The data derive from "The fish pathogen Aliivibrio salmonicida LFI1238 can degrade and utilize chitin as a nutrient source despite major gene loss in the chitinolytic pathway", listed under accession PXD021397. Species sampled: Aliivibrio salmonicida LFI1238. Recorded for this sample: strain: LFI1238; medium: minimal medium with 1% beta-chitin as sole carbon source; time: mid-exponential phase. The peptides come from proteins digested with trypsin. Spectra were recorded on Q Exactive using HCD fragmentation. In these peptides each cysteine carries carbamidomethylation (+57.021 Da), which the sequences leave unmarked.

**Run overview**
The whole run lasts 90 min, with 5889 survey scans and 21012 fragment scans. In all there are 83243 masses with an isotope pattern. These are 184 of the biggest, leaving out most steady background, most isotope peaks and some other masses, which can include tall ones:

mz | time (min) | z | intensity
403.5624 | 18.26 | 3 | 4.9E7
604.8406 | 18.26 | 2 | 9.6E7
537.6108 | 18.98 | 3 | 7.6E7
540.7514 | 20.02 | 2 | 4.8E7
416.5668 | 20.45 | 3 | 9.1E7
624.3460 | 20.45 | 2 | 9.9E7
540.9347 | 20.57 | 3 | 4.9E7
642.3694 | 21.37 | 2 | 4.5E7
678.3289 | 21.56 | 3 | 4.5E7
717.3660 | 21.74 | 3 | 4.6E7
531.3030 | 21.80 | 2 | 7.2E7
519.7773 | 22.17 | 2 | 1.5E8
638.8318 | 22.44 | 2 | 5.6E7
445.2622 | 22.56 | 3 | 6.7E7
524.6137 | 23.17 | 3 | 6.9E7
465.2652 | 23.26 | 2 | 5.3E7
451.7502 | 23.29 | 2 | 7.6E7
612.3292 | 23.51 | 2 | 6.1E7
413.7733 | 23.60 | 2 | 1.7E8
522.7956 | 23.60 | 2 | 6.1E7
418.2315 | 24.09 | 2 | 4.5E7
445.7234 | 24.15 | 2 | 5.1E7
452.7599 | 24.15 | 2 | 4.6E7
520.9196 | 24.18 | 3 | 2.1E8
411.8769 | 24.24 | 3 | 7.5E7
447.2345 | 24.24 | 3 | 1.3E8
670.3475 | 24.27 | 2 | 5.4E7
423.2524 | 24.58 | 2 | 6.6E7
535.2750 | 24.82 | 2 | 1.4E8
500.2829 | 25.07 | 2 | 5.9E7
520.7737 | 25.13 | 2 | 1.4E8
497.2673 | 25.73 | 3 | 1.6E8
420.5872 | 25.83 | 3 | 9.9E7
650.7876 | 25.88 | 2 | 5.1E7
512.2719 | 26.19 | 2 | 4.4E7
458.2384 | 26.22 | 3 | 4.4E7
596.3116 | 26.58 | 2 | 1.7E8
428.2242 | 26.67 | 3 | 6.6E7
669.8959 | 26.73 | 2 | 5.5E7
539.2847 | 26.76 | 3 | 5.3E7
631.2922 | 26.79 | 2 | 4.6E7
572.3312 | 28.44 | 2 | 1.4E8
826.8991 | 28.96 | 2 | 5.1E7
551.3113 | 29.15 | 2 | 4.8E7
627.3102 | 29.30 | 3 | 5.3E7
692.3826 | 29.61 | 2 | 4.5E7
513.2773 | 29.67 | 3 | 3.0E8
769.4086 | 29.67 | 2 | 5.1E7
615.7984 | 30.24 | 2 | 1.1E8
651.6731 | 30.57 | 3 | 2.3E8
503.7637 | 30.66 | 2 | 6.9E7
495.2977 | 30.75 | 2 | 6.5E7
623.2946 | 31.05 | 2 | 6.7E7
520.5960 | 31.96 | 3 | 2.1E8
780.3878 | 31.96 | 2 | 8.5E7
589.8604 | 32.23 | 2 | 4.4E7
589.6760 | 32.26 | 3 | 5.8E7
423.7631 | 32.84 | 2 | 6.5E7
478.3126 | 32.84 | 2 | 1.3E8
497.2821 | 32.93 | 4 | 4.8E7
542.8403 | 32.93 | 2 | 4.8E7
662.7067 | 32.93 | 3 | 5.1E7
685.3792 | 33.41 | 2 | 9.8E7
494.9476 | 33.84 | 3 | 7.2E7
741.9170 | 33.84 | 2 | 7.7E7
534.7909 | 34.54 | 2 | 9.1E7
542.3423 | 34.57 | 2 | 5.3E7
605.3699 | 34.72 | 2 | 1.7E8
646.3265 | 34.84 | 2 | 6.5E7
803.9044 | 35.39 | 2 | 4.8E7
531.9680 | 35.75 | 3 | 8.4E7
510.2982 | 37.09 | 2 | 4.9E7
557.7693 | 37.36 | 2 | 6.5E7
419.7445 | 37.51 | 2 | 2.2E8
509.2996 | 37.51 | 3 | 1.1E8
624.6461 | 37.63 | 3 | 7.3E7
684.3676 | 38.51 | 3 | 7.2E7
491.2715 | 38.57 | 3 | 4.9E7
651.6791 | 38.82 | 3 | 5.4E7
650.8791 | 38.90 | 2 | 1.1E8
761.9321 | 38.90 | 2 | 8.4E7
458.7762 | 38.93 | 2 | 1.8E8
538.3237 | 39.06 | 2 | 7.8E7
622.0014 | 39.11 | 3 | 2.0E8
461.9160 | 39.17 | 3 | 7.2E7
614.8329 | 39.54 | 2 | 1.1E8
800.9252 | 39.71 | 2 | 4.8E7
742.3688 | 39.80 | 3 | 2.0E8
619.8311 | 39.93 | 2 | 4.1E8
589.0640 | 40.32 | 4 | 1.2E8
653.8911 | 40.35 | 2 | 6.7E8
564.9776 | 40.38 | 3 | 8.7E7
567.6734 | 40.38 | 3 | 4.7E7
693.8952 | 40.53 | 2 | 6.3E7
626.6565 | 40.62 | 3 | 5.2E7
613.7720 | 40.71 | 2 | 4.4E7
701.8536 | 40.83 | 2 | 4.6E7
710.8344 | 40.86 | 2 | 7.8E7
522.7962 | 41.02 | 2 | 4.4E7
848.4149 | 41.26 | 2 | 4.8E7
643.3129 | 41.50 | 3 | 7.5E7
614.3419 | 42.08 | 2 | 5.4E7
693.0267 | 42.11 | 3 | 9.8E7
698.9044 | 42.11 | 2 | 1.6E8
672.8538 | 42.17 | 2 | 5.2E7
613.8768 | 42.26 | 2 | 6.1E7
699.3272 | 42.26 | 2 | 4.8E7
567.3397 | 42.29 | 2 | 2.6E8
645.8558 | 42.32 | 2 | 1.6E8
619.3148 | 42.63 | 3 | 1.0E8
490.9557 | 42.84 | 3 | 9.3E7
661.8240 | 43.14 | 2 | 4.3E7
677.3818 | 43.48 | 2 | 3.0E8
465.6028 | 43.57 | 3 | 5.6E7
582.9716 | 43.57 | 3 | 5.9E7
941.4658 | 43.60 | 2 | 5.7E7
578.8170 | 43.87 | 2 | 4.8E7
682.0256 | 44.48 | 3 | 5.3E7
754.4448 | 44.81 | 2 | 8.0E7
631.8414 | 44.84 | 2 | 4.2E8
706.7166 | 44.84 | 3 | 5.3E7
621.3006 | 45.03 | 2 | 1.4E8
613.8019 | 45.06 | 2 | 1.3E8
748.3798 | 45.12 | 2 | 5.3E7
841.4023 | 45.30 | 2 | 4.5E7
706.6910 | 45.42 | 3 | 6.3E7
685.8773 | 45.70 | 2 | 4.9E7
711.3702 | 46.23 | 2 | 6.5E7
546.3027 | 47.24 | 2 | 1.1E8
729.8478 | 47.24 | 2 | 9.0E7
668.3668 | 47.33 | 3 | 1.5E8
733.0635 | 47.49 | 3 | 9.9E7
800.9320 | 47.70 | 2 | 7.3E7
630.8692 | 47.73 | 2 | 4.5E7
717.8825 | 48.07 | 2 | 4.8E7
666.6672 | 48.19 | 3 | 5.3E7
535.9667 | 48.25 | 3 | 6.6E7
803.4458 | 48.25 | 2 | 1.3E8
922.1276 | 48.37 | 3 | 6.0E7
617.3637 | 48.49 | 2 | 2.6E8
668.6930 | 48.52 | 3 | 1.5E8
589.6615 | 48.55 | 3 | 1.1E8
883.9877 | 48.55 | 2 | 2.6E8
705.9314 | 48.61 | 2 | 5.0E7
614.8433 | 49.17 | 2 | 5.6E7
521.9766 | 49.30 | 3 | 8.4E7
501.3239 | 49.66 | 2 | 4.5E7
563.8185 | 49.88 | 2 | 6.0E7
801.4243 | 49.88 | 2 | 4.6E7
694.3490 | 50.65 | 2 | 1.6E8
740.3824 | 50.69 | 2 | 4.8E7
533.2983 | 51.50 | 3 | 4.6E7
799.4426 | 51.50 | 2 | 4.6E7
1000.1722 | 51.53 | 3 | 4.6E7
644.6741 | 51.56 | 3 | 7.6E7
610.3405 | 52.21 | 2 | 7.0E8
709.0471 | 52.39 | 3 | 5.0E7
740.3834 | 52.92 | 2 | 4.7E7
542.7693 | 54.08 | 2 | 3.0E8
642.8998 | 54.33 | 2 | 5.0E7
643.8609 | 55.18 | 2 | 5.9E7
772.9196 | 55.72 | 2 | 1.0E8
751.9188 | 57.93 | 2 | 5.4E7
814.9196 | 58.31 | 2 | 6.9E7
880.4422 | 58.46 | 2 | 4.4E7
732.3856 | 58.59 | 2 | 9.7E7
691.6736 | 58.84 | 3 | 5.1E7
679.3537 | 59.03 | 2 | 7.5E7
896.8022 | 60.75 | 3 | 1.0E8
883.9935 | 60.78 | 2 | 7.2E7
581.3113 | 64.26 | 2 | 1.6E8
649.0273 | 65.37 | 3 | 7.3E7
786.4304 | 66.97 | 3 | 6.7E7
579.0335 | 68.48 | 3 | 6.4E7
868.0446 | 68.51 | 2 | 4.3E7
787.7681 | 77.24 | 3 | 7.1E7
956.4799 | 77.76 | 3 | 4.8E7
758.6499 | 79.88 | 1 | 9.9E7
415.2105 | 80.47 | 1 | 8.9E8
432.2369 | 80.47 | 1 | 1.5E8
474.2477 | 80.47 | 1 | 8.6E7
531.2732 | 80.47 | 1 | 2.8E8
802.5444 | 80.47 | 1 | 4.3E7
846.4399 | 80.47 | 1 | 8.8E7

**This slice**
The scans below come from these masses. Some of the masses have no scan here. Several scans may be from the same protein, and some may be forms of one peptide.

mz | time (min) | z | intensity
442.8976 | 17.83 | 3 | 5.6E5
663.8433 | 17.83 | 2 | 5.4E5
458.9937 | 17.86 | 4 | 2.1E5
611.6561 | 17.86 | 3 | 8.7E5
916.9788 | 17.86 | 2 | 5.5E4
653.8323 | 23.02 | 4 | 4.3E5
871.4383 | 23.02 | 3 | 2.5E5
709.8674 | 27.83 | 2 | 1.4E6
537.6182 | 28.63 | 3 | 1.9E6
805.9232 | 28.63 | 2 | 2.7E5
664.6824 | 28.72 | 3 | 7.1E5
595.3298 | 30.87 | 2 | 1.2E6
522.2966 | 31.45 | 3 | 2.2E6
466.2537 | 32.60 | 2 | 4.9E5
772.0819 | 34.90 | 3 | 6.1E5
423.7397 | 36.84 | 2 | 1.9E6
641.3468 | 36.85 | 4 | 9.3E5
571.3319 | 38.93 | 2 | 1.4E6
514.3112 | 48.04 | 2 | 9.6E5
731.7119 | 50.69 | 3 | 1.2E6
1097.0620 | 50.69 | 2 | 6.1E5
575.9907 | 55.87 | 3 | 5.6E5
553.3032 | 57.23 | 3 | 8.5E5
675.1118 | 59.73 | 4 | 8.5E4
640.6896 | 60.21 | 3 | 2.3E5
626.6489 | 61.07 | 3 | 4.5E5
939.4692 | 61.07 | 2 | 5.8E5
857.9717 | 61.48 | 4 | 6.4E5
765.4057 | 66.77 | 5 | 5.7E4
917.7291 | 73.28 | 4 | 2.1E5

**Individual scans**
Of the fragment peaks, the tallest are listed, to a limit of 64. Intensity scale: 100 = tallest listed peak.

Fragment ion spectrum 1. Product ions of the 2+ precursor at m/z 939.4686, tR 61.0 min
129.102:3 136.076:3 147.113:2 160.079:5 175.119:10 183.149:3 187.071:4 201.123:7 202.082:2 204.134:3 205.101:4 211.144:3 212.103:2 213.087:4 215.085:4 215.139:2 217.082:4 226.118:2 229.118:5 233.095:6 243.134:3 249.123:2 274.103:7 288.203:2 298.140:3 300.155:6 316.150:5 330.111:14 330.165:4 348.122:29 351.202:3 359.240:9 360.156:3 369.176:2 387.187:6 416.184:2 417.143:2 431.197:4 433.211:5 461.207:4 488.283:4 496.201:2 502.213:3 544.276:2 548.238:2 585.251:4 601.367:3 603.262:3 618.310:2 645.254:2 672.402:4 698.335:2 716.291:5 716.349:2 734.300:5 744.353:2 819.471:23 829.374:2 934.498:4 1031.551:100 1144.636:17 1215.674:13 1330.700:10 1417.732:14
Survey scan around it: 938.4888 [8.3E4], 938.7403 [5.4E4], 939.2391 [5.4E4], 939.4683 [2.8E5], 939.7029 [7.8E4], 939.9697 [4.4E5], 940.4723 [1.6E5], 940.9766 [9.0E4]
Match: MTDLSDALPDFAIEAIR - very strong, 99%
Source protein: FAD dependent oxidoreductase (VSAL_I1514, B6EL99)
Annotation:
y1	175.119
int. LP-CO	183.149
int. DA	187.071
int. LS	201.123
a2	205.101
int. LP	211.144
int. PD	213.087
b2-H2O	215.085
int. IE-CO	215.139
int. TD	217.082
int. DL	229.118
b2	233.095
int. IE	243.134
int. SDA	274.103
y2	288.203
int. DLS-H2O	298.140
int. DAL	300.155
int. DLS	316.150
b3-H2O	330.111
int. TDL	330.165
b3	348.122
y3	359.240
int. PDF	360.156
int. LSDA	387.187
a4	433.211
b4	461.207
y4	488.283
int. PDFAI	544.276
b5	548.238
y5	601.367
b6-H2O	645.254
y6	672.402
b7-H2O	716.291
b7	734.300
y7	819.471
b8-H2O	829.374
y8	934.498
y9	1031.551
y10	1144.636
y11	1215.674
y12	1330.700
y13	1417.732

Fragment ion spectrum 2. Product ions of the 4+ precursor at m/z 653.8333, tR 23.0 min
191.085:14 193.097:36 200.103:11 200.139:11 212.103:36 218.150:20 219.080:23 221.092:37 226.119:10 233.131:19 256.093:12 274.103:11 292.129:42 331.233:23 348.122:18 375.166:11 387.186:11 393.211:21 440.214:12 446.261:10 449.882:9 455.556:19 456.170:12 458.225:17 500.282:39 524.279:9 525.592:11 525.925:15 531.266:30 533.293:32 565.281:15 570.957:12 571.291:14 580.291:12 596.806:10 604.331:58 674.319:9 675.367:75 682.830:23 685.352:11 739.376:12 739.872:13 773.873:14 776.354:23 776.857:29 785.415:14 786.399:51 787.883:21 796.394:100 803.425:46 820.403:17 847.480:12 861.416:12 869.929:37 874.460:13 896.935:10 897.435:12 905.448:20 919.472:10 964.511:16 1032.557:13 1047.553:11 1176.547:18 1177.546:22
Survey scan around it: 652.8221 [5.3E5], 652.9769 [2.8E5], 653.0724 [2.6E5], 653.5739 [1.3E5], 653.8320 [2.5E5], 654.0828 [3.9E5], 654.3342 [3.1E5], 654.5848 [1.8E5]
Match: KAEENIKNQHGDINFAQAASDLAK - very strong, 99%
Source protein: ATP synthase epsilon chain (atpC, B6EHG3)
Annotation:
int. AQ	200.103
b2	200.139
y2	218.150
int. ASD-H2O	256.093
int. ASD	274.103
y3	331.233
int. ASDL	387.186
y8-H2O 2+	393.211
b4-H2O	440.214
y4	446.261
b12 3+	455.556
b4	458.225
b14 3+	531.266
y5	533.293
b15 3+	580.291
b10 2+	596.806
y6	604.331
b12-NH3 2+	674.319
y7	675.367
b12 2+	682.830
b6	685.352
b13 2+	739.376
b13 2+ M+1	739.872
y8-H2O	785.415
y8-NH3	786.399
b14-NH3 2+	787.883
b14 2+	796.394
y8	803.425
b15-NH3 2+	861.416
b15 2+	869.929
y9	874.460
b16-NH3 2+	896.935
b16-NH3 2+ M+1	897.435
b16 2+	905.448

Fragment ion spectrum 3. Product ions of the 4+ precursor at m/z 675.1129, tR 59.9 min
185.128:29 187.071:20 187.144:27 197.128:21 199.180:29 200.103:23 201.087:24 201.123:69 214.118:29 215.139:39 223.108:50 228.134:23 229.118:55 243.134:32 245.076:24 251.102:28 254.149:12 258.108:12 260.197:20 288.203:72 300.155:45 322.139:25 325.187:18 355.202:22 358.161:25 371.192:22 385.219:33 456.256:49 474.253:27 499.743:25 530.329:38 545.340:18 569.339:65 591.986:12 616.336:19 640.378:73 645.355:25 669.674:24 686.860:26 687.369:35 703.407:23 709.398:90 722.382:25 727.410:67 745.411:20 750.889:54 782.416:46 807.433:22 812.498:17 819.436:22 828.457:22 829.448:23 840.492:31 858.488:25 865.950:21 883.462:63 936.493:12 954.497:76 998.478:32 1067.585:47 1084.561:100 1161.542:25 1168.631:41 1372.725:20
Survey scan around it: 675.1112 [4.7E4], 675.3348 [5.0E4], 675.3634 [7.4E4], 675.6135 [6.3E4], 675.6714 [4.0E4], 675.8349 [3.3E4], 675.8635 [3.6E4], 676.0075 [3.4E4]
Match: RLDAIASLEDLGAGFTLATHDLEIR - very strong, 99%
Source protein: Transcription-repair-coupling factor (mfd, B6ERW6)
Annotation:
int. AI	185.128
int. DA	187.071
int. TL-CO	187.144
int. TL-H2O	197.128
int. SL	201.123
int. TL	215.139
int. LD	229.118
int. LE	243.134
int. ED	245.076
y2	288.203
int. LDA	300.155
b7-H2O 2+	355.202
int. LED	358.161
int. DAIA	371.192
b3	385.219
b4	456.256
y4	530.329
b5	569.339
b6	640.378
y5	645.355
y12 2+	686.860
b7-H2O	709.398
y13 2+	722.382
b7	727.410
y14 2+	750.889
y6	782.416
y15 2+	807.433
a8	812.498
b8	840.492
y7	883.462
y8-H2O	936.493
y8	954.497
y9	1067.585
b10	1084.561
y10	1168.631
y12	1372.725

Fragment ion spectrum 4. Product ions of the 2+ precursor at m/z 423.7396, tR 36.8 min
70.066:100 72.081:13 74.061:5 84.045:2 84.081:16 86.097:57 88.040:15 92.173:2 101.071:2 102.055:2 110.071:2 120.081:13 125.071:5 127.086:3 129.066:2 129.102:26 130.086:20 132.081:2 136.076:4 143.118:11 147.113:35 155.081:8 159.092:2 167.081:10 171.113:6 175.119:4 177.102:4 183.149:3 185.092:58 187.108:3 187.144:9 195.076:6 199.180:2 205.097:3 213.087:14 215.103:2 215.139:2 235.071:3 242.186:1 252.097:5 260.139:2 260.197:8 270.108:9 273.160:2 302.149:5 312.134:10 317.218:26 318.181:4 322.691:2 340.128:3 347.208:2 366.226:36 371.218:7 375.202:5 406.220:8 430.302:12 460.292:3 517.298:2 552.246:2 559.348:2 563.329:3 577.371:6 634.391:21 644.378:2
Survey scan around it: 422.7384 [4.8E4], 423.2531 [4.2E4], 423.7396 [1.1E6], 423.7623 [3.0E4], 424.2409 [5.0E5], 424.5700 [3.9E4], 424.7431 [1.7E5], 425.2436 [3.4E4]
Match: DPGFLGLK - very strong, 99%
Source protein: FAD dependent oxidoreductase (VSAL_I1514, B6EL99)
Annotation:
immonium P	70.066
immonium K-NH3	84.081
immonium L/I	86.097
a1	88.040
immonium F	120.081
int. PG-CO	127.086
y1-H2O	129.102
y1-NH3	130.086
int. LG-CO	143.118
y1	147.113
int. PG	155.081
int. LG	171.113
int. GF-CO	177.102
a2	185.092
b2-H2O	195.076
int. GF	205.097
b2	213.087
y2-H2O	242.186
b3-H2O	252.097
y2	260.197
b3	270.108
int. PGF	302.149
y3	317.218
int. GFL	318.181
y7 2+	366.226
int. GFLG	375.202
y4	430.302
y5	577.371
y6	634.391

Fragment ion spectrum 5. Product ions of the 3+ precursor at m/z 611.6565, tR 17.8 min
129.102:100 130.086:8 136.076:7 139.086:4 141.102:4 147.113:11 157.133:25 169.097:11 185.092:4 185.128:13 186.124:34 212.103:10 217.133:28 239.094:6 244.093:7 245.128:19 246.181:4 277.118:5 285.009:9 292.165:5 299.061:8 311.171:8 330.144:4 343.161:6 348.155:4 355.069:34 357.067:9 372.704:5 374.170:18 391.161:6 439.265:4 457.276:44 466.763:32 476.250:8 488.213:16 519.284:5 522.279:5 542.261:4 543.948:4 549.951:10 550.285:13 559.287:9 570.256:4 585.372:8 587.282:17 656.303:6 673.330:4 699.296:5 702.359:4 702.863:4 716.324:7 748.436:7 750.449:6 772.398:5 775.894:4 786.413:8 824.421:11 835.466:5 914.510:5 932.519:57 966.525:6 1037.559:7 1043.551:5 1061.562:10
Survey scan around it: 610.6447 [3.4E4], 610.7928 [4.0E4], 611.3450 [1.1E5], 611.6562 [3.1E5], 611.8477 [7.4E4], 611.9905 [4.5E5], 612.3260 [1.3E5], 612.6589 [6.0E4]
Match: GKPFENVEPSYKPNVK - very strong, 99%
Source protein: FAD dependent oxidoreductase (VSAL_I1514, B6EL99)
Annotation:
y1-H2O	129.102
y1-NH3	130.086
immonium Y	136.076
y1	147.113
b2-NH3	169.097
b2	186.124
y2	246.181
int. PNV	311.171
int. PSY-H2O	330.144
int. ENV	343.161
int. PSY	348.155
int. PFE	374.170
int. FEN	391.161
y4-H2O	439.265
y4	457.276
y8 2+	466.763
int. PSYK	476.250
int. PFEN	488.213
y9-H2O 2+	522.279
b5-NH3	542.261
y14 3+	549.951
y14 3+ M+1	550.285
b5	559.287
y5	585.372
int. PFENV	587.282
b6-NH3	656.303
b6	673.330
y12 2+	702.359
y12 2+ M+1	702.863
int. PFENVE	716.324
y6	748.436
b7	772.398
y13 2+	775.894
y14 2+	824.421
y7	835.466
y8-H2O	914.510
y8	932.519
y9-H2O	1043.551
y9	1061.562

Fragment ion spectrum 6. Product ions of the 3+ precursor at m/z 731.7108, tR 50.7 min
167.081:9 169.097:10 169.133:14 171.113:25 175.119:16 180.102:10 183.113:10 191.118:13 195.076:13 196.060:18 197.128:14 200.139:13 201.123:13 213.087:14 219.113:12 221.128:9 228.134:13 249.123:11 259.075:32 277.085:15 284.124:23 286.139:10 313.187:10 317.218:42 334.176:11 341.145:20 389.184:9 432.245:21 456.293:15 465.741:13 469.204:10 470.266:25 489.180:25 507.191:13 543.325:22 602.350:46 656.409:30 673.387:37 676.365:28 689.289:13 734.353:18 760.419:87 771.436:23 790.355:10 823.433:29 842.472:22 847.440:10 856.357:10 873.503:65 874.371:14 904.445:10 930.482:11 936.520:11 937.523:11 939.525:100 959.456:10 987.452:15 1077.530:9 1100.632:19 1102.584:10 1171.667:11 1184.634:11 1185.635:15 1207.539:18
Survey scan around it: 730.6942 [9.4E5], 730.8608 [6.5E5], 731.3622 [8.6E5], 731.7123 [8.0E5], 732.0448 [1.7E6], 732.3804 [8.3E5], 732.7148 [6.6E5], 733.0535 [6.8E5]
Match: GLYPGGEGAGYAGGILSAGIDGIK - strong, 90%
Source protein: FAD dependent oxidoreductase (VSAL_I1514, B6EL99)
Annotation:
b2	171.113
int. GGI	228.134
int. GID	286.139
y3	317.218
b3	334.176
int. PGGE	341.145
y4	432.245
int. PGGEGA	469.204
y6	602.350
y7	673.387
y8	760.419
y9	873.503
y21 2+	930.482
y12	1100.632
y13	1171.667
b14	1207.539

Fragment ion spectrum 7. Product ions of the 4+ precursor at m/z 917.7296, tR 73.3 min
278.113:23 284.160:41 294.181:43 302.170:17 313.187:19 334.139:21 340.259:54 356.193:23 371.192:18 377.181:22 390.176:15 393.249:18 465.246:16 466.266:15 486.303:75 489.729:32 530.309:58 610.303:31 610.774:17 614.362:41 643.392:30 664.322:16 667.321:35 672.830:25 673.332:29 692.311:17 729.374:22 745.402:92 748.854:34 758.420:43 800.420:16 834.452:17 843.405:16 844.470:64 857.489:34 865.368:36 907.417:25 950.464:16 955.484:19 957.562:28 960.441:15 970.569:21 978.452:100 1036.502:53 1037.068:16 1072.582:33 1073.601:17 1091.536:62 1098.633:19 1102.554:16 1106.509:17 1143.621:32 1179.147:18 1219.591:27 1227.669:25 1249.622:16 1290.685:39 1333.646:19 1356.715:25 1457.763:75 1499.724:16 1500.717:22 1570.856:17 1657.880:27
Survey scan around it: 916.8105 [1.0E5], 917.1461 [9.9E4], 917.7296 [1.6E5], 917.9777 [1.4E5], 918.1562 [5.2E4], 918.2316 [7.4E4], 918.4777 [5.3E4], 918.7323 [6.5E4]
Match: LPLDHSEDALQNYVLSTLSITEEQLVDIHVFK isolated at M+1 - very strong, 99%
Source protein: FAD dependent oxidoreductase (VSAL_I1514, B6EL99)
Annotation:
int. NY	278.113
int. LST-H2O	284.160
y2	294.181
int. LST	302.170
int. ALQ	313.187
int. LQN	356.193
int. EQL	371.192
int. NYV	377.181
y3	393.249
int. VDIH	465.246
b9 2+	489.729
y4	530.309
b11 2+	610.303
y5	643.392
b12 2+	667.321
b13 2+	748.854
y6	758.420
y7	857.489
b8	907.417
b9-H2O	960.441
y8	970.569
b9	978.452
b10	1091.536
y9	1098.633
b11	1219.591
y10	1227.669
b12	1333.646
y11	1356.715
y12	1457.763
y13	1570.856
y14	1657.880

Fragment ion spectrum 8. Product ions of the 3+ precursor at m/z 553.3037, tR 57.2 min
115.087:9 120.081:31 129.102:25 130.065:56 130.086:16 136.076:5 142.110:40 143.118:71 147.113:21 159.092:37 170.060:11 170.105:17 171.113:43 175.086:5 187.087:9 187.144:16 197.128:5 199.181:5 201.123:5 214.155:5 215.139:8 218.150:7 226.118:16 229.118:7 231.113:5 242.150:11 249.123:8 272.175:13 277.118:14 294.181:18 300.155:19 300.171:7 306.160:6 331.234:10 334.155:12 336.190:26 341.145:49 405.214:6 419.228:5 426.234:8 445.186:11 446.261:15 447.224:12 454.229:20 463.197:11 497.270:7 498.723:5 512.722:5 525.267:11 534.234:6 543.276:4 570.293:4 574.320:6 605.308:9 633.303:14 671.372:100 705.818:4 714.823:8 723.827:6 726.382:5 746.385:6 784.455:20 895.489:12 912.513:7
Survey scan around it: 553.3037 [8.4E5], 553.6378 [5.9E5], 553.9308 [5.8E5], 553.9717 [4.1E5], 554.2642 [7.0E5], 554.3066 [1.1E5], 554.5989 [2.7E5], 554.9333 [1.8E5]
Match: AVEFWIQLPQDLAK - very strong, 99%
Source protein: Riboflavin synthase (ribC, B6EI97)
Annotation:
immonium F	120.081
y1-H2O	129.102
y1-NH3	130.086
a2	143.118
y1	147.113
immonium W	159.092
b2	171.113
y2-NH3	201.123
int. IQ-CO	214.155
y2	218.150
int. PQ	226.118
int. VE	229.118
int. IQ	242.150
int. EF-CO	249.123
int. WI-CO	272.175
int. EF	277.118
b3	300.155
int. WI	300.171
int. FW-CO	306.160
y3	331.234
int. FW	334.155
y6 2+	336.190
int. PQD	341.145
a4	419.228
int. EFW-H2O	445.186
y4	446.261
b4	447.224
int. LPQD	454.229
int. EFW	463.197
int. PQDLA	525.267
y5	574.320
a5	605.308
b5	633.303
y6	671.372
b6	746.385
y7	784.455
y8-NH3	895.489
y8	912.513

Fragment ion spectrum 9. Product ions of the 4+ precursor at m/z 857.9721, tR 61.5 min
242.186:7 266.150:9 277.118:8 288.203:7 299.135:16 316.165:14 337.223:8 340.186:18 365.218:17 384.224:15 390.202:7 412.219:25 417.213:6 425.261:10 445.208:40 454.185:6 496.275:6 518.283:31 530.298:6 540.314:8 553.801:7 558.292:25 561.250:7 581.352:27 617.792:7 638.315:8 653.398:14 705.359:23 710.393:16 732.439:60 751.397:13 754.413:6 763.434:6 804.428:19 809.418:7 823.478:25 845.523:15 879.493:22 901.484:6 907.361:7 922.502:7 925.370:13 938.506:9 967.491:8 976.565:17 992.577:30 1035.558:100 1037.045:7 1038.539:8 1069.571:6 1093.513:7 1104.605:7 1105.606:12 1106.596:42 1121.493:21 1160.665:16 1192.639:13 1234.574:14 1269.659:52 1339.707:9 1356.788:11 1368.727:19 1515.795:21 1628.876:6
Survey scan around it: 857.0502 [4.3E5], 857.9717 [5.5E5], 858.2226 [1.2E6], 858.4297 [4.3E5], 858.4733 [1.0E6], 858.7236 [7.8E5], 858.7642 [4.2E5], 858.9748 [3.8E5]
Match: unassigned

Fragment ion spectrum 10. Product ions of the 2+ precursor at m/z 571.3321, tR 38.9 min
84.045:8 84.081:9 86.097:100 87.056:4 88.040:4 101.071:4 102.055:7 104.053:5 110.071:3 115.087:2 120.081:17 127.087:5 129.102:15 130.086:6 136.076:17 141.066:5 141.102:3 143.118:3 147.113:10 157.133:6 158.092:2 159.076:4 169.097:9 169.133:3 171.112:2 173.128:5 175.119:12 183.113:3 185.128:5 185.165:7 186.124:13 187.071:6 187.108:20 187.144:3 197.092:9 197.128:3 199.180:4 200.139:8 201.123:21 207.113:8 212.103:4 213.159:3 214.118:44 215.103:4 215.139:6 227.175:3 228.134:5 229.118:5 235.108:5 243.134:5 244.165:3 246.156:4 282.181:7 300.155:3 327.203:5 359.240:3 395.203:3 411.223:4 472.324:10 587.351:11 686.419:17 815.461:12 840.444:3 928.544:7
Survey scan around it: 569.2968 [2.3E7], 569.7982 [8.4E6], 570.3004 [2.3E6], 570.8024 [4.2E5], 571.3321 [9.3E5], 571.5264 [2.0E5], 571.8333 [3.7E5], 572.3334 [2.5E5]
Match: VNLEVDLIAR - very strong, 99%
Source protein: Riboflavin synthase (ribC, B6EI97)
Annotation:
immonium E-H2O	84.045
immonium L/I	86.097
immonium N	87.056
immonium D	88.040
immonium E	102.055
int. IA-CO	157.133
y1-NH3	158.092
y1	175.119
int. IA	185.128
a2	186.124
int. VD-CO	187.108
b2-NH3	197.092
int. LI-CO	199.180
int. NL-CO	200.139
int. EV-CO	201.123
b2	214.118
int. VD	215.103
int. LE-CO	215.139
int. LI	227.175
int. NL	228.134
int. EV	229.118
int. LE	243.134
y2	246.156
b3	327.203
y3	359.240
y4	472.324
y5	587.351
y6	686.419
y7	815.461
y8	928.544

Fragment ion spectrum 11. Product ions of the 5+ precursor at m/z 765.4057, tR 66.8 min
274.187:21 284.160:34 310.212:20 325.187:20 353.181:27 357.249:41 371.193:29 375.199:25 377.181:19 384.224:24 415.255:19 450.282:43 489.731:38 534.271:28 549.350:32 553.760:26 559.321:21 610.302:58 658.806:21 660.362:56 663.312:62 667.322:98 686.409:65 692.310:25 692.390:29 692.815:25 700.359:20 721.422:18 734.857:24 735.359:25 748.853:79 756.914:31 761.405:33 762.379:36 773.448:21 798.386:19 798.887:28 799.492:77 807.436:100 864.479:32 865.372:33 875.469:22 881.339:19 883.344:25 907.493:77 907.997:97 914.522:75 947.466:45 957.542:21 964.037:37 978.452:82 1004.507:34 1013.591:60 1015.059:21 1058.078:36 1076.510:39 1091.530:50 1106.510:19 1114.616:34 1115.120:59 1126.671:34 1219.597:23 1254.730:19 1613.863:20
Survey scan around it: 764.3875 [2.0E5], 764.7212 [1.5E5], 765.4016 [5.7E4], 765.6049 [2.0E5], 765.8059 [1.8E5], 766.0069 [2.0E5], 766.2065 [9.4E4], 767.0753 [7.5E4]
Match: LPLDHSEDALQNYVLSTLSITEEQLVDIHVFKR - very strong, 99%
Source protein: FAD dependent oxidoreductase (VSAL_I1514, B6EL99)
Annotation:
int. EQL-H2O	353.181
int. EQL	371.193
int. NYV	377.181
int. LSTL	415.255
y3	450.282
b9 2+	489.731
y4	549.350
b11 2+	610.302
b12-NH3 2+	658.806
b12 2+	667.322
y5	686.409
y11 2+	692.390
b13 2+	748.853
y12 2+	756.914
b14 2+	798.386
b14 2+ M+1	798.887
y6	799.492
y13 2+	807.436
y15 2+	907.493
y15 2+ M+1	907.997
y7	914.522
y16 2+	964.037
b9	978.452
y8	1013.591
y18 2+	1058.078
b10	1091.530
y19 2+	1114.616
y19 2+ M+1	1115.120
y9	1126.671
b11	1219.597
y10	1254.730
y13	1613.863

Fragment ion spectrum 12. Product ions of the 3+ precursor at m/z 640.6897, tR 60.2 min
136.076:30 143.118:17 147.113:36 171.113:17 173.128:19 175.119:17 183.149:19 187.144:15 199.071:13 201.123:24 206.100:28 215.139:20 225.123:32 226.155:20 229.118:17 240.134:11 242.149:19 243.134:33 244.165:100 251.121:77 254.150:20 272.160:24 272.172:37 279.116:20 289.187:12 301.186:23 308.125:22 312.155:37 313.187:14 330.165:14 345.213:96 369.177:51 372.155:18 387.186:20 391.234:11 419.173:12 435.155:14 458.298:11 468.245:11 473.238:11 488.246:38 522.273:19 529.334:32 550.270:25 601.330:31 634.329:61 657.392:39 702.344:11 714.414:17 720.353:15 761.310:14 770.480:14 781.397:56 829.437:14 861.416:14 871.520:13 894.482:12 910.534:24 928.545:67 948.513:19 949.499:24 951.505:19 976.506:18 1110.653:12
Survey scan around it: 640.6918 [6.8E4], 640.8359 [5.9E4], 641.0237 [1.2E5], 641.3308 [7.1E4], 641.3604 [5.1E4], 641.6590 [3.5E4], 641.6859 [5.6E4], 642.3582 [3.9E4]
Match: MFTGIIESIGTLQAITPK - very strong, 99%
Source protein: Riboflavin synthase (ribC, B6EI97)
Annotation:
y1	147.113
y2-H2O	226.155
y2	244.165
a2	251.121
int. TGI-H2O	254.150
int. TGI	272.160
b2	279.116
int. IES-H2O	312.155
int. LQA	313.187
int. IES	330.165
y3	345.213
int. ESIG	387.186
b4-H2O	419.173
y4	458.298
a5	522.273
y5	529.334
b5	550.270
y6	657.392
y7	770.480
b8-H2O	861.416
y8	871.520
y9-H2O	910.534
y9	928.545
y11-H2O	1110.653

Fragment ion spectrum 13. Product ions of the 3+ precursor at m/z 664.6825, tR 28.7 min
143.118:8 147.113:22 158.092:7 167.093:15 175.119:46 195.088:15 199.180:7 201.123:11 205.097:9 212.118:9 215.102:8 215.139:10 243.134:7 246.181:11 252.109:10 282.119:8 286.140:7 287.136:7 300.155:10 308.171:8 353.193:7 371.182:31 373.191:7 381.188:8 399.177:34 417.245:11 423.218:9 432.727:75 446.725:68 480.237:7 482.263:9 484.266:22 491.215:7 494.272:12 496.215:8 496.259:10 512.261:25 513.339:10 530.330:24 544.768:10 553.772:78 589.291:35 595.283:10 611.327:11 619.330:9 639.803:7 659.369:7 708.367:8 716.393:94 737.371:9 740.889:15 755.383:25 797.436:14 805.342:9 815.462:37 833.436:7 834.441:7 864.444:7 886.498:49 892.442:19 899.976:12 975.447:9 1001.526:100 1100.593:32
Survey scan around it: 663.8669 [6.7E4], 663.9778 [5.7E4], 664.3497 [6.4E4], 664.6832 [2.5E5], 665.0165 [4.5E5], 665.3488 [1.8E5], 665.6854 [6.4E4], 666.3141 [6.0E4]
Match: FGGHIVSGHVDAVGEIIER - very strong, 99%
Source protein: Riboflavin synthase (ribC, B6EI97)
Annotation:
y1-NH3	158.092
int. GH-CO	167.093
y1	175.119
int. GH	195.088
b2	205.097
int. VD	215.102
int. EI-CO	215.139
int. EI	243.134
int. GGH	252.109
int. SGH	282.119
int. VDA	286.140
y2-NH3	287.136
int. GEI	300.155
int. GHI	308.171
a4	371.182
int. VSGH	381.188
b4	399.177
y3	417.245
b9 2+	446.725
a5	484.266
b10 2+	496.259
b5	512.261
y4	530.330
b11-H2O 2+	544.768
b11 2+	553.772
b12 2+	589.291
b6	611.327
y11 2+	619.330
y5	659.369
y6	716.393
b8-H2O	737.371
y14 2+	740.889
b8	755.383
y15 2+	797.436
y7	815.462
a9	864.444
y8	886.498
b9	892.442
y9	1001.526
y10	1100.593

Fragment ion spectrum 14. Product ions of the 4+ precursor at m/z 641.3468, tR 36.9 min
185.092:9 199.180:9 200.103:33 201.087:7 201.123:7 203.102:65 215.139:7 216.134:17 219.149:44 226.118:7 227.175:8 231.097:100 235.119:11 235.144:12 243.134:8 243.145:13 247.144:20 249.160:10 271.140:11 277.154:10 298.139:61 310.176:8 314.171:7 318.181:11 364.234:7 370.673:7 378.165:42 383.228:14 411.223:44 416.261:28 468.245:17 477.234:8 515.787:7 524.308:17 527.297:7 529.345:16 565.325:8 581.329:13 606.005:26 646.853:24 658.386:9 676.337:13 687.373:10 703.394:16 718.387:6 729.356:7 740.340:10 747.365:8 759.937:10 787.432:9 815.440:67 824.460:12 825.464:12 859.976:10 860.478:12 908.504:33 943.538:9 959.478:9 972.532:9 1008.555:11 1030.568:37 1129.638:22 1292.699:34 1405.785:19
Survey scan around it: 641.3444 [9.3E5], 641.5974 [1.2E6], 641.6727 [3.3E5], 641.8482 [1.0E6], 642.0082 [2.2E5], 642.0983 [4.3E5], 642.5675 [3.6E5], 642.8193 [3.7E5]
Match: TEFVAAGAPAEIIYVSKPHIGTYK - very strong, 99%
Source protein: FAD dependent oxidoreductase (VSAL_I1514, B6EL99)
Annotation:
int. AAG	200.103
int. AE	201.087
a2	203.102
int. EI-CO	215.139
int. SK	216.134
int. FV-CO	219.149
int. GAP	226.118
b2	231.097
int. PH	235.119
int. EI	243.134
int. FV	247.144
int. IY-CO	249.160
int. AAGA	271.140
int. IY	277.154
int. PAE	298.139
y2	310.176
int. AEI	314.171
int. FVA	318.181
b3	378.165
y3	411.223
y4	468.245
b4	477.234
y9 2+	515.787
int. PAEII	524.308
y10 2+	565.325
y5	581.329
y16 3+	606.005
y11 2+	646.853
b7	676.337
int. PAEIIY	687.373
y12 2+	703.394
y6	718.387
b8-H2O	729.356
b8	747.365
y13 2+	759.937
y7	815.440
y14 2+	824.460
y15 2+	859.976
y15 2+ M+1	860.478
y16 2+	908.504
y8	943.538
y18 2+	972.532
y9	1030.568
y10	1129.638
y11	1292.699
y12	1405.785
Likely co-fragmented peptide: ILHYPPLEGDEELGAIR/3 at m/z 641.34, with b2 227.175, b3 364.234, y4 416.261, b4 527.297, y5 529.345, y6 658.386, y7 787.432, y9 959.478

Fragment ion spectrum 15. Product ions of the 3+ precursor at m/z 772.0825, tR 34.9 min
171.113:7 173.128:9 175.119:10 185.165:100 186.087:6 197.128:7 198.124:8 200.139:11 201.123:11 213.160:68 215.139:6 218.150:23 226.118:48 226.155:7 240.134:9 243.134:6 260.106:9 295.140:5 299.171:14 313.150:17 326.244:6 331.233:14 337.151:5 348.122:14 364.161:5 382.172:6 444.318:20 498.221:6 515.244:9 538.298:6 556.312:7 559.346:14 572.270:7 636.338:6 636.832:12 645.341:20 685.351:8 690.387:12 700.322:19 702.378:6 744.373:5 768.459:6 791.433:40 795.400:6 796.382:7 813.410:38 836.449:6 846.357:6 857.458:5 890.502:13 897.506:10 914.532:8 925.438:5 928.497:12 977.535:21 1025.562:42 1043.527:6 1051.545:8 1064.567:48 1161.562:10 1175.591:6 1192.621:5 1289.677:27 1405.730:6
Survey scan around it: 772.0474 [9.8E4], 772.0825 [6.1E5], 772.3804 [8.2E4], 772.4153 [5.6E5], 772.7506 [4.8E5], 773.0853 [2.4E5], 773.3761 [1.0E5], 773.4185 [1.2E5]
Match: LVIGQKEEQPQSSVTMDLLAK - very strong, 99%
Source protein: Riboflavin synthase (ribC, B6EI97)
Annotation:
int. IG	171.113
a2	185.165
int. GQ	186.087
int. QP-CO	198.124
y2-H2O	200.139
y2-NH3	201.123
b2	213.160
y2	218.150
int. QP	226.118
int. PQS-H2O	295.140
int. IGQ	299.171
int. PQS	313.150
b3	326.244
y3	331.233
int. TMD	348.122
y4	444.318
int. QKEE	515.244
y5	559.346
y12-H2O 2+	636.338
y12-NH3 2+	636.832
y12 2+	645.341
y6	690.387
b7	768.459
y7	791.433
y8	890.502
b8	897.506
y9	977.535
b9	1025.562
y19 2+	1051.545
y10	1064.567
y11-NH3	1175.591
y11	1192.621
y12	1289.677

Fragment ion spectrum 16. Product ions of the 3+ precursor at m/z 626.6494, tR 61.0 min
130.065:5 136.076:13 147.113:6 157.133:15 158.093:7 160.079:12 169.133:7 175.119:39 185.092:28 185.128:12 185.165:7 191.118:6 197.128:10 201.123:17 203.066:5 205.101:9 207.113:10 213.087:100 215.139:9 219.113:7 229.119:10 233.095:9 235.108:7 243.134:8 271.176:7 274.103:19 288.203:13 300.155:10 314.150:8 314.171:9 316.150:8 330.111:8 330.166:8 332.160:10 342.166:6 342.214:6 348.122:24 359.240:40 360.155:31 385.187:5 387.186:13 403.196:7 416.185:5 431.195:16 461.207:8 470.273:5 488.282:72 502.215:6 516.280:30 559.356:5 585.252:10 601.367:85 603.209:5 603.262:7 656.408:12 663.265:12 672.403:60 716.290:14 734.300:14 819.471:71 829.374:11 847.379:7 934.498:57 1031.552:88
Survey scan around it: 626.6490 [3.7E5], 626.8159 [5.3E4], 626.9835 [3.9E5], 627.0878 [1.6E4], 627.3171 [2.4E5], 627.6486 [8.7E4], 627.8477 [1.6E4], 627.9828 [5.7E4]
The same neutral mass as scan 1, in a different charge state and at about the same time. Shared peaks include that scan's y2, y3, y4, y5, y6, y7, y8 and y9.
Match: MTDLSDALPDFAIEAIR - very strong, 99%
Source protein: FAD dependent oxidoreductase (VSAL_I1514, B6EL99)
Annotation:
int. AL-CO	157.133
y1-NH3	158.093
y1	175.119
int. PD-CO	185.092
int. AL	185.128
int. FA-CO	191.118
int. LS	201.123
int. SD	203.066
a2	205.101
int. PD	213.087
int. IE-CO	215.139
int. FA	219.113
int. DL	229.119
b2	233.095
int. IE	243.134
y2-NH3	271.176
int. SDA	274.103
y2	288.203
int. DAL	300.155
int. AIE	314.171
int. DLS	316.150
b3-H2O	330.111
int. TDL	330.166
y3-NH3	342.214
b3	348.122
y3	359.240
int. PDF	360.155
int. LSDA	387.186
int. PDFA	431.195
b4	461.207
y4-H2O	470.273
y4	488.282
y9 2+	516.280
y5	601.367
b6	663.265
y6	672.403
b7-H2O	716.290
b7	734.300
y7	819.471
b8-H2O	829.374
b8	847.379
y8	934.498
y9	1031.552

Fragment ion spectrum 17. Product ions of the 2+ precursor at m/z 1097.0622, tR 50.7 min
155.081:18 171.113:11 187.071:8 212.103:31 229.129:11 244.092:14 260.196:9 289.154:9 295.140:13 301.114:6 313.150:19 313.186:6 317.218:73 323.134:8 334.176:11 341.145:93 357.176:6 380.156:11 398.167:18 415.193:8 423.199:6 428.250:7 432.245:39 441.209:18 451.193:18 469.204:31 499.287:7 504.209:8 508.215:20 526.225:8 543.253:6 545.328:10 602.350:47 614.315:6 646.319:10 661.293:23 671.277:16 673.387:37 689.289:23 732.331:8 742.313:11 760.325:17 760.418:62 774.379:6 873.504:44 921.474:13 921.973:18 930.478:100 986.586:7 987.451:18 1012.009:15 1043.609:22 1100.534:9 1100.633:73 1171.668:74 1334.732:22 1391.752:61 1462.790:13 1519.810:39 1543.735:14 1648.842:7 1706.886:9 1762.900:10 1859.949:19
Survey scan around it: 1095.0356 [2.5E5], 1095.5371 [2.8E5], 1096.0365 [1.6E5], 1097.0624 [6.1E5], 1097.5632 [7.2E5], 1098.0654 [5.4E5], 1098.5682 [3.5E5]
Same neutral mass as scan 6, at another charge and at about the same time. Recurring here: scan 6's y4, y6, y7, y8, y9, y12, y13 and y21 2+.
Match: GLYPGGEGAGYAGGILSAGIDGIK - very strong, 99%
Source protein: FAD dependent oxidoreductase (VSAL_I1514, B6EL99)
Annotation:
int. PG	155.081
b2	171.113
int. GE	187.071
int. PGG	212.103
int. GGE	244.092
y2	260.196
int. GGEG	301.114
y3	317.218
b3	334.176
int. PGGE	341.145
int. AGID	357.176
int. PGGEG	398.167
y4	432.245
int. PGGEGA	469.204
y5	545.328
y6	602.350
y7	673.387
y8	760.418
y9	873.504
y21-H2O 2+	921.474
y21-H2O 2+ M+1	921.973
y21 2+	930.478
y10	986.586
y22 2+	1012.009
y11	1043.609
y12	1100.633
y13	1171.668
y14	1334.732
y15	1391.752
y16	1462.790
y17	1519.810
y18	1648.842
y20	1762.900
y21	1859.949

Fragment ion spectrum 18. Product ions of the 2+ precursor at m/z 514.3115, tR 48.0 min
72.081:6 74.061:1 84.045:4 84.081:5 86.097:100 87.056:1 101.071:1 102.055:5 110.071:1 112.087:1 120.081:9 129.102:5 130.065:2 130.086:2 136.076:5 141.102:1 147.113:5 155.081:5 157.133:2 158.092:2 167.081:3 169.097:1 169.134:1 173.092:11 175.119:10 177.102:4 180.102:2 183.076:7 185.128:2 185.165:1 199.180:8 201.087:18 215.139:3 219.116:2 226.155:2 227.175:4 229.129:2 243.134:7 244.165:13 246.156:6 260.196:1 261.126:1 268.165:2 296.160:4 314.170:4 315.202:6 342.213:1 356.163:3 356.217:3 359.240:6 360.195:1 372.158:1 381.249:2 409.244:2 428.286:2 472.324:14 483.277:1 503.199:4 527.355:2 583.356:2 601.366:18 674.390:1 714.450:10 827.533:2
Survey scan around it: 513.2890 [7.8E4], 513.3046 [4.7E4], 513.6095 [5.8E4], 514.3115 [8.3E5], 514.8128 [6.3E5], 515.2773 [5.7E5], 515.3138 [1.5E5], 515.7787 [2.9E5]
Match: EALLELLAR - very strong, 99%
Source protein: Transcription-repair-coupling factor (mfd, B6ERW6)
Annotation:
immonium E-H2O	84.045
immonium L/I	86.097
a1	102.055
immonium R-NH3	112.087
int. AL-CO	157.133
y1-NH3	158.092
a2	173.092
y1	175.119
b2-H2O	183.076
int. AL	185.128
int. LL-CO	199.180
b2	201.087
int. LE-CO	215.139
int. LL	227.175
y2-NH3	229.129
int. LE	243.134
y2	246.156
b3-H2O	296.160
b3	314.170
y3-NH3	342.213
int. LLE	356.217
y3	359.240
b4-H2O	409.244
y4	472.324
y5-H2O	583.356
y5	601.366
y6	714.450
y7	827.533

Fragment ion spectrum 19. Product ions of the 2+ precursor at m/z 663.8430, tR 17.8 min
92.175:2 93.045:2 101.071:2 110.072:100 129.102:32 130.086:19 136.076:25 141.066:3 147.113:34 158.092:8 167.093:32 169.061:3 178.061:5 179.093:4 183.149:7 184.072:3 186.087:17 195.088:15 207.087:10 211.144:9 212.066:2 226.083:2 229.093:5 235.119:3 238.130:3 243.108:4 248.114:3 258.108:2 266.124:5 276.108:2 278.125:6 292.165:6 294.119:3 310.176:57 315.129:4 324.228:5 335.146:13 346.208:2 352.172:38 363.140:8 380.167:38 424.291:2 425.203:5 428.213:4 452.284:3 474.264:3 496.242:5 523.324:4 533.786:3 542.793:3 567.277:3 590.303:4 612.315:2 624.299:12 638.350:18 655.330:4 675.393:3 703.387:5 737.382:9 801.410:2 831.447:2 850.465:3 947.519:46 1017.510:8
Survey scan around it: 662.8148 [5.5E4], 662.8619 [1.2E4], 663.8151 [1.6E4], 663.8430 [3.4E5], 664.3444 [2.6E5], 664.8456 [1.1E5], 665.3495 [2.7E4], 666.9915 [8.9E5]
Match: NAGHPLLGAADYK - very strong, 99%
Source protein: FAD dependent oxidoreductase (VSAL_I1514, B6EL99)
Annotation:
immonium H	110.072
y1-H2O	129.102
y1-NH3	130.086
immonium Y	136.076
y1	147.113
a2	158.092
int. GH-CO	167.093
b2-NH3	169.061
int. PL-CO	183.149
b2	186.087
int. GH	195.088
int. PL	211.144
b3-NH3	226.083
int. HP	235.119
b3	243.108
int. AAD	258.108
int. AGH	266.124
y2-H2O	292.165
y2	310.176
int. GAAD	315.129
int. PLL	324.228
a4	352.172
b4-NH3	363.140
b4	380.167
y3	425.203
int. PLLGA	452.284
y9 2+	474.264
y4	496.242
int. PLLGAA	523.324
y10-H2O 2+	533.786
y10 2+	542.793
y5	567.277
b6	590.303
y6	624.299
parent-NH3 2+	655.330
a7	675.393
b7	703.387
y7	737.382
b9	831.447
y8	850.465
y9	947.519
b11	1017.510

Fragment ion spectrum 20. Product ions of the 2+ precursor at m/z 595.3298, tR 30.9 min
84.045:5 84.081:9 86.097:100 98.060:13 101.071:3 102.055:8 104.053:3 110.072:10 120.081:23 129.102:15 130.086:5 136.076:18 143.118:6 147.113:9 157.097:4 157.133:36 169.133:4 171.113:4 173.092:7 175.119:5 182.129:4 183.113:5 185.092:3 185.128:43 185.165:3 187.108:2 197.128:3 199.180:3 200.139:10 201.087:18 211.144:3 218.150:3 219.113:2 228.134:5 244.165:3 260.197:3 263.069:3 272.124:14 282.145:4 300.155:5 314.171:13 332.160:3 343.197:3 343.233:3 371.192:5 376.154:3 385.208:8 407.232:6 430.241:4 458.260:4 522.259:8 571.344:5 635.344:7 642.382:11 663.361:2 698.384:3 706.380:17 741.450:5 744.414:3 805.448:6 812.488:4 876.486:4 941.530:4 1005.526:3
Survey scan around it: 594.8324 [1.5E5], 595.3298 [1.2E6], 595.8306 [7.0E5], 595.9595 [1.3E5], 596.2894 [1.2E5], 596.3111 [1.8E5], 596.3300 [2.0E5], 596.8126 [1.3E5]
Match: IAEAVALDM[Oxidation]LK - very strong, 99%
Source protein: FAD dependent oxidoreductase (VSAL_I1514, B6EL99)
Annotation:
immonium E-H2O	84.045
immonium K-NH3	84.081
immonium L/I	86.097
immonium E	102.055
immonium M	104.053
y1-H2O	129.102
y1-NH3	130.086
int. AV-CO	143.118
y1	147.113
a2	157.133
int. AV	171.113
int. AE-CO	173.092
b2	185.128
int. AE	201.087
y2	260.197
int. DM[Oxidation]	263.069
int. AEA	272.124
int. EAV-H2O	282.145
int. EAV	300.155
b3	314.171
y3-CH4SO	343.233
int. AEAV	371.192
int. LDM[Oxidation]	376.154
b4	385.208
y3	407.232
y4-CH4SO	458.260
y4	522.259
y5-CH4SO	571.344
y5	635.344
y6-CH4SO	642.382
y6	706.380
y7-CH4SO	741.450
y7	805.448
y8-CH4SO	812.488
y8	876.486
y9-CH4SO	941.530
y9	1005.526

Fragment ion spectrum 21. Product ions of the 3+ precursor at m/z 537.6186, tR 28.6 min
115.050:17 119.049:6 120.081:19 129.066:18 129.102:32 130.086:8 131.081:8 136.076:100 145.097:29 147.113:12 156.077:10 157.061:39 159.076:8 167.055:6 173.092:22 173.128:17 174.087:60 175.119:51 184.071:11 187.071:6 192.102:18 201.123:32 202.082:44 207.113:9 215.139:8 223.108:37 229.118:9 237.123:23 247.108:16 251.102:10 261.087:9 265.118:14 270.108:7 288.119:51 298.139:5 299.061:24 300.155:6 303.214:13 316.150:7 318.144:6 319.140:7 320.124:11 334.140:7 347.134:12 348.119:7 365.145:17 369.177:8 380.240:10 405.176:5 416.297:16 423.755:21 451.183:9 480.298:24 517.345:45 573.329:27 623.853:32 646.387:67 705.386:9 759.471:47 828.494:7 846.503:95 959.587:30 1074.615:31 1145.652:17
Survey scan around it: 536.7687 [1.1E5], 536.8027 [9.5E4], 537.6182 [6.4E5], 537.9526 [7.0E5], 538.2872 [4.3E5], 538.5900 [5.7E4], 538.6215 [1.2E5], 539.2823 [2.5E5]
Match: NSYTADLSLETLKR - very strong, 99%
Source protein: Riboflavin synthase (ribC, B6EI97)
Annotation:
immonium Y	136.076
int. TA-CO	145.097
int. AD-CO	159.076
int. TA	173.092
int. LS-CO	173.128
a2	174.087
y1	175.119
b2-H2O	184.071
int. AD	187.071
int. LS	201.123
b2	202.082
int. TL	215.139
int. SY-CO	223.108
int. DL	229.118
int. YT-CO	237.123
int. YT-H2O	247.108
int. SY	251.102
int. YT	265.118
int. TAD-H2O	270.108
int. TAD	288.119
int. DLS-H2O	298.139
int. ADL	300.155
y2	303.214
int. DLS	316.150
b3-H2O	347.134
b3-NH3	348.119
b3	365.145
y6 2+	380.240
y3	416.297
y7 2+	423.755
int. YTAD	451.183
y8 2+	480.298
y4	517.345
y10 2+	573.329
y11 2+	623.853
y5	646.387
y12 2+	705.386
y6	759.471
y7-H2O	828.494
y7	846.503
y8	959.587
y9	1074.615
y10	1145.652

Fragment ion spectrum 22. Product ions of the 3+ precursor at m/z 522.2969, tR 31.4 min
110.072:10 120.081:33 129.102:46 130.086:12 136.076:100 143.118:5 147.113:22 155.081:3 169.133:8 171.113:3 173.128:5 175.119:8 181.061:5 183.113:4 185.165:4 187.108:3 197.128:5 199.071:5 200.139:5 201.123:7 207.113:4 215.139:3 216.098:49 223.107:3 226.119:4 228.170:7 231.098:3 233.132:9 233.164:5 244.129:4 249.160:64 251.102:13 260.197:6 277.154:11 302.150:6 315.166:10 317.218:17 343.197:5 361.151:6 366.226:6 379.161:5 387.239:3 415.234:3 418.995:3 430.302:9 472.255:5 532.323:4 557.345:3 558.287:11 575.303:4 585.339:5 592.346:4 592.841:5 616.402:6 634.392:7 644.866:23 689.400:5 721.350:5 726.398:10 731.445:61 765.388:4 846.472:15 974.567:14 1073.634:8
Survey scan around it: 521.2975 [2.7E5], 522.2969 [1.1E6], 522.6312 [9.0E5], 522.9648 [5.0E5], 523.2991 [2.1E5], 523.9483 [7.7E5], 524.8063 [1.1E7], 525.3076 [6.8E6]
Relative to scan 4, the neutral mass is about 718.40 Da heavier. Recurring here: scan 4's y1, y2, y3, y4, y6 and y7 2+.
Match: LYSQVKDPGFLGLK - very strong, 99%
Source protein: FAD dependent oxidoreductase (VSAL_I1514, B6EL99)
Annotation:
immonium F	120.081
y1-H2O	129.102
y1-NH3	130.086
immonium Y	136.076
int. LG-CO	143.118
y1	147.113
int. PG	155.081
int. LG	171.113
int. SQ	216.098
int. YS-CO	223.107
int. VK	228.170
int. KD	244.129
a2	249.160
int. YS	251.102
y2	260.197
b2	277.154
int. PGF	302.150
int. SQV	315.166
y3	317.218
int. VKD	343.197
int. YSQ-H2O	361.151
y7 2+	366.226
int. YSQ	379.161
int. PGFL	415.234
y4	430.302
int. PGFLG	472.255
int. PGFLGL	585.339
y11-H2O 2+	592.346
y11-NH3 2+	592.841
y6	634.392
y12 2+	644.866
y13 2+	726.398
y7	731.445
y8	846.472
y9	974.567
y10	1073.634

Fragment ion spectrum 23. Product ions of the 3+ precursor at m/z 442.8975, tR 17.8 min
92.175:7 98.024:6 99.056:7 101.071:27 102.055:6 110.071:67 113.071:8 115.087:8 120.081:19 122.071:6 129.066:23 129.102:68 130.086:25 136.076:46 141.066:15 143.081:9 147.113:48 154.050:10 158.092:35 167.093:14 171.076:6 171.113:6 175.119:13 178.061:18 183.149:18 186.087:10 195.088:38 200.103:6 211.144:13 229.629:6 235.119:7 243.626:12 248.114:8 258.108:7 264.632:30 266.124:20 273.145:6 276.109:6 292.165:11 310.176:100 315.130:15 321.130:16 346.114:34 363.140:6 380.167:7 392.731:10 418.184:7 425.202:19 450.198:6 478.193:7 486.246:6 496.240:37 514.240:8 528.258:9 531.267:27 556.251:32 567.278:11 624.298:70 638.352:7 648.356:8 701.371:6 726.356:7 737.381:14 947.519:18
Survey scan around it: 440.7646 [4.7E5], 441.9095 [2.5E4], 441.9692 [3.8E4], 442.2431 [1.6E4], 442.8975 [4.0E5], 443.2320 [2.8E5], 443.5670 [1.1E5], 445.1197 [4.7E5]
The same neutral mass as scan 19, at another charge and at about the same time. Recurring here: that scan's y1, y2, y3, y4, y5, y6, y7 and y9.
Match: NAGHPLLGAADYK - very strong, 99%
Source protein: FAD dependent oxidoreductase (VSAL_I1514, B6EL99)
Annotation:
int. AG-CO	101.071
immonium H	110.071
int. AA-CO	115.087
int. AG	129.066
y1-H2O	129.102
y1-NH3	130.086
immonium Y	136.076
int. AA	143.081
y1	147.113
a2	158.092
int. GH-CO	167.093
int. LG	171.113
int. PL-CO	183.149
b2	186.087
int. GH	195.088
int. GAA	200.103
int. PL	211.144
int. HP	235.119
int. AAD	258.108
int. AGH	266.124
y2-H2O	292.165
y2	310.176
int. GAAD	315.130
b4-NH3	363.140
b4	380.167
y3	425.202
y4	496.240
y5	567.278
y6	624.298
y7	737.381
y9	947.519

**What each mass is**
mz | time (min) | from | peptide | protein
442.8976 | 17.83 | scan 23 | NAGHPLLGAADYK | FAD dependent oxidoreductase (B6EL99)
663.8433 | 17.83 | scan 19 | NAGHPLLGAADYK | FAD dependent oxidoreductase (B6EL99)
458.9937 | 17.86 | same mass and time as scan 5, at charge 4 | GKPFENVEPSYKPNVK | FAD dependent oxidoreductase (B6EL99)
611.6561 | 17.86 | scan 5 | GKPFENVEPSYKPNVK | FAD dependent oxidoreductase (B6EL99)
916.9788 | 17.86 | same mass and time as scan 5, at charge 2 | GKPFENVEPSYKPNVK | FAD dependent oxidoreductase (B6EL99)
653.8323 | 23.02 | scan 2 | KAEENIKNQHGDINFAQAASDLAK | atpC
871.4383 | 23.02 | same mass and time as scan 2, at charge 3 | KAEENIKNQHGDINFAQAASDLAK | atpC
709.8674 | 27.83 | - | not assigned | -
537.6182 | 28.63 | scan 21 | NSYTADLSLETLKR | ribC
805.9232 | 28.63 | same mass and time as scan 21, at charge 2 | NSYTADLSLETLKR | ribC
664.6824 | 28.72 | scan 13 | FGGHIVSGHVDAVGEIIER | ribC
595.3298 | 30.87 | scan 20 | IAEAVALDM[Oxidation]LK | FAD dependent oxidoreductase (B6EL99)
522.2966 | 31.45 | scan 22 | LYSQVKDPGFLGLK | FAD dependent oxidoreductase (B6EL99)
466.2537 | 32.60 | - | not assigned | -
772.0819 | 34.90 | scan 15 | LVIGQKEEQPQSSVTMDLLAK | ribC
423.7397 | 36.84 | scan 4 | DPGFLGLK | FAD dependent oxidoreductase (B6EL99)
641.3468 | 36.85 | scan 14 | TEFVAAGAPAEIIYVSKPHIGTYK | FAD dependent oxidoreductase (B6EL99)
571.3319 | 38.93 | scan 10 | VNLEVDLIAR | ribC
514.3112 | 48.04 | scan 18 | EALLELLAR | mfd
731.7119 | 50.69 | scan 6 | GLYPGGEGAGYAGGILSAGIDGIK | FAD dependent oxidoreductase (B6EL99)
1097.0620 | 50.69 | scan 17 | GLYPGGEGAGYAGGILSAGIDGIK | FAD dependent oxidoreductase (B6EL99)
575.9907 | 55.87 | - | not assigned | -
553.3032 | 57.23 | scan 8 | AVEFWIQLPQDLAK | ribC
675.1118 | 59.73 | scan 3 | RLDAIASLEDLGAGFTLATHDLEIR | mfd
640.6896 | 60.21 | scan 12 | MFTGIIESIGTLQAITPK | ribC
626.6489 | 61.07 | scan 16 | MTDLSDALPDFAIEAIR | FAD dependent oxidoreductase (B6EL99)
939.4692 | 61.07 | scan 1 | MTDLSDALPDFAIEAIR | FAD dependent oxidoreductase (B6EL99)
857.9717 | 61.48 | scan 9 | not assigned | -
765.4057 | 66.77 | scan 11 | LPLDHSEDALQNYVLSTLSITEEQLVDIHVFKR | FAD dependent oxidoreductase (B6EL99)
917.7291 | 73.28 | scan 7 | LPLDHSEDALQNYVLSTLSITEEQLVDIHVFK isolated at M+1 | FAD dependent oxidoreductase (B6EL99)

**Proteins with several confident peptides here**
- Scans 1, 4, 5, 6, 7, 11, 14, 16, 17, 19, 20, 22 and 23: 10 peptides of FAD dependent oxidoreductase (VSAL_I1514, B6EL99). These scans cover residues 9-41, 170-183, 186-209, 308-320, 422-454 and 500-534 of its 536 residues.
- Scans 3 and 18: 2 peptides of Transcription-repair-coupling factor (mfd, B6ERW6). These scans cover residues 397-405 and 933-957 of its 1151 residues.
- Scans 8, 10, 12, 13, 15 and 21: 6 peptides of Riboflavin synthase (ribC, B6EI97). These scans cover residues 1-18, 57-70, 94-112, 118-131, 179-188 and 193-213 of its 218 residues.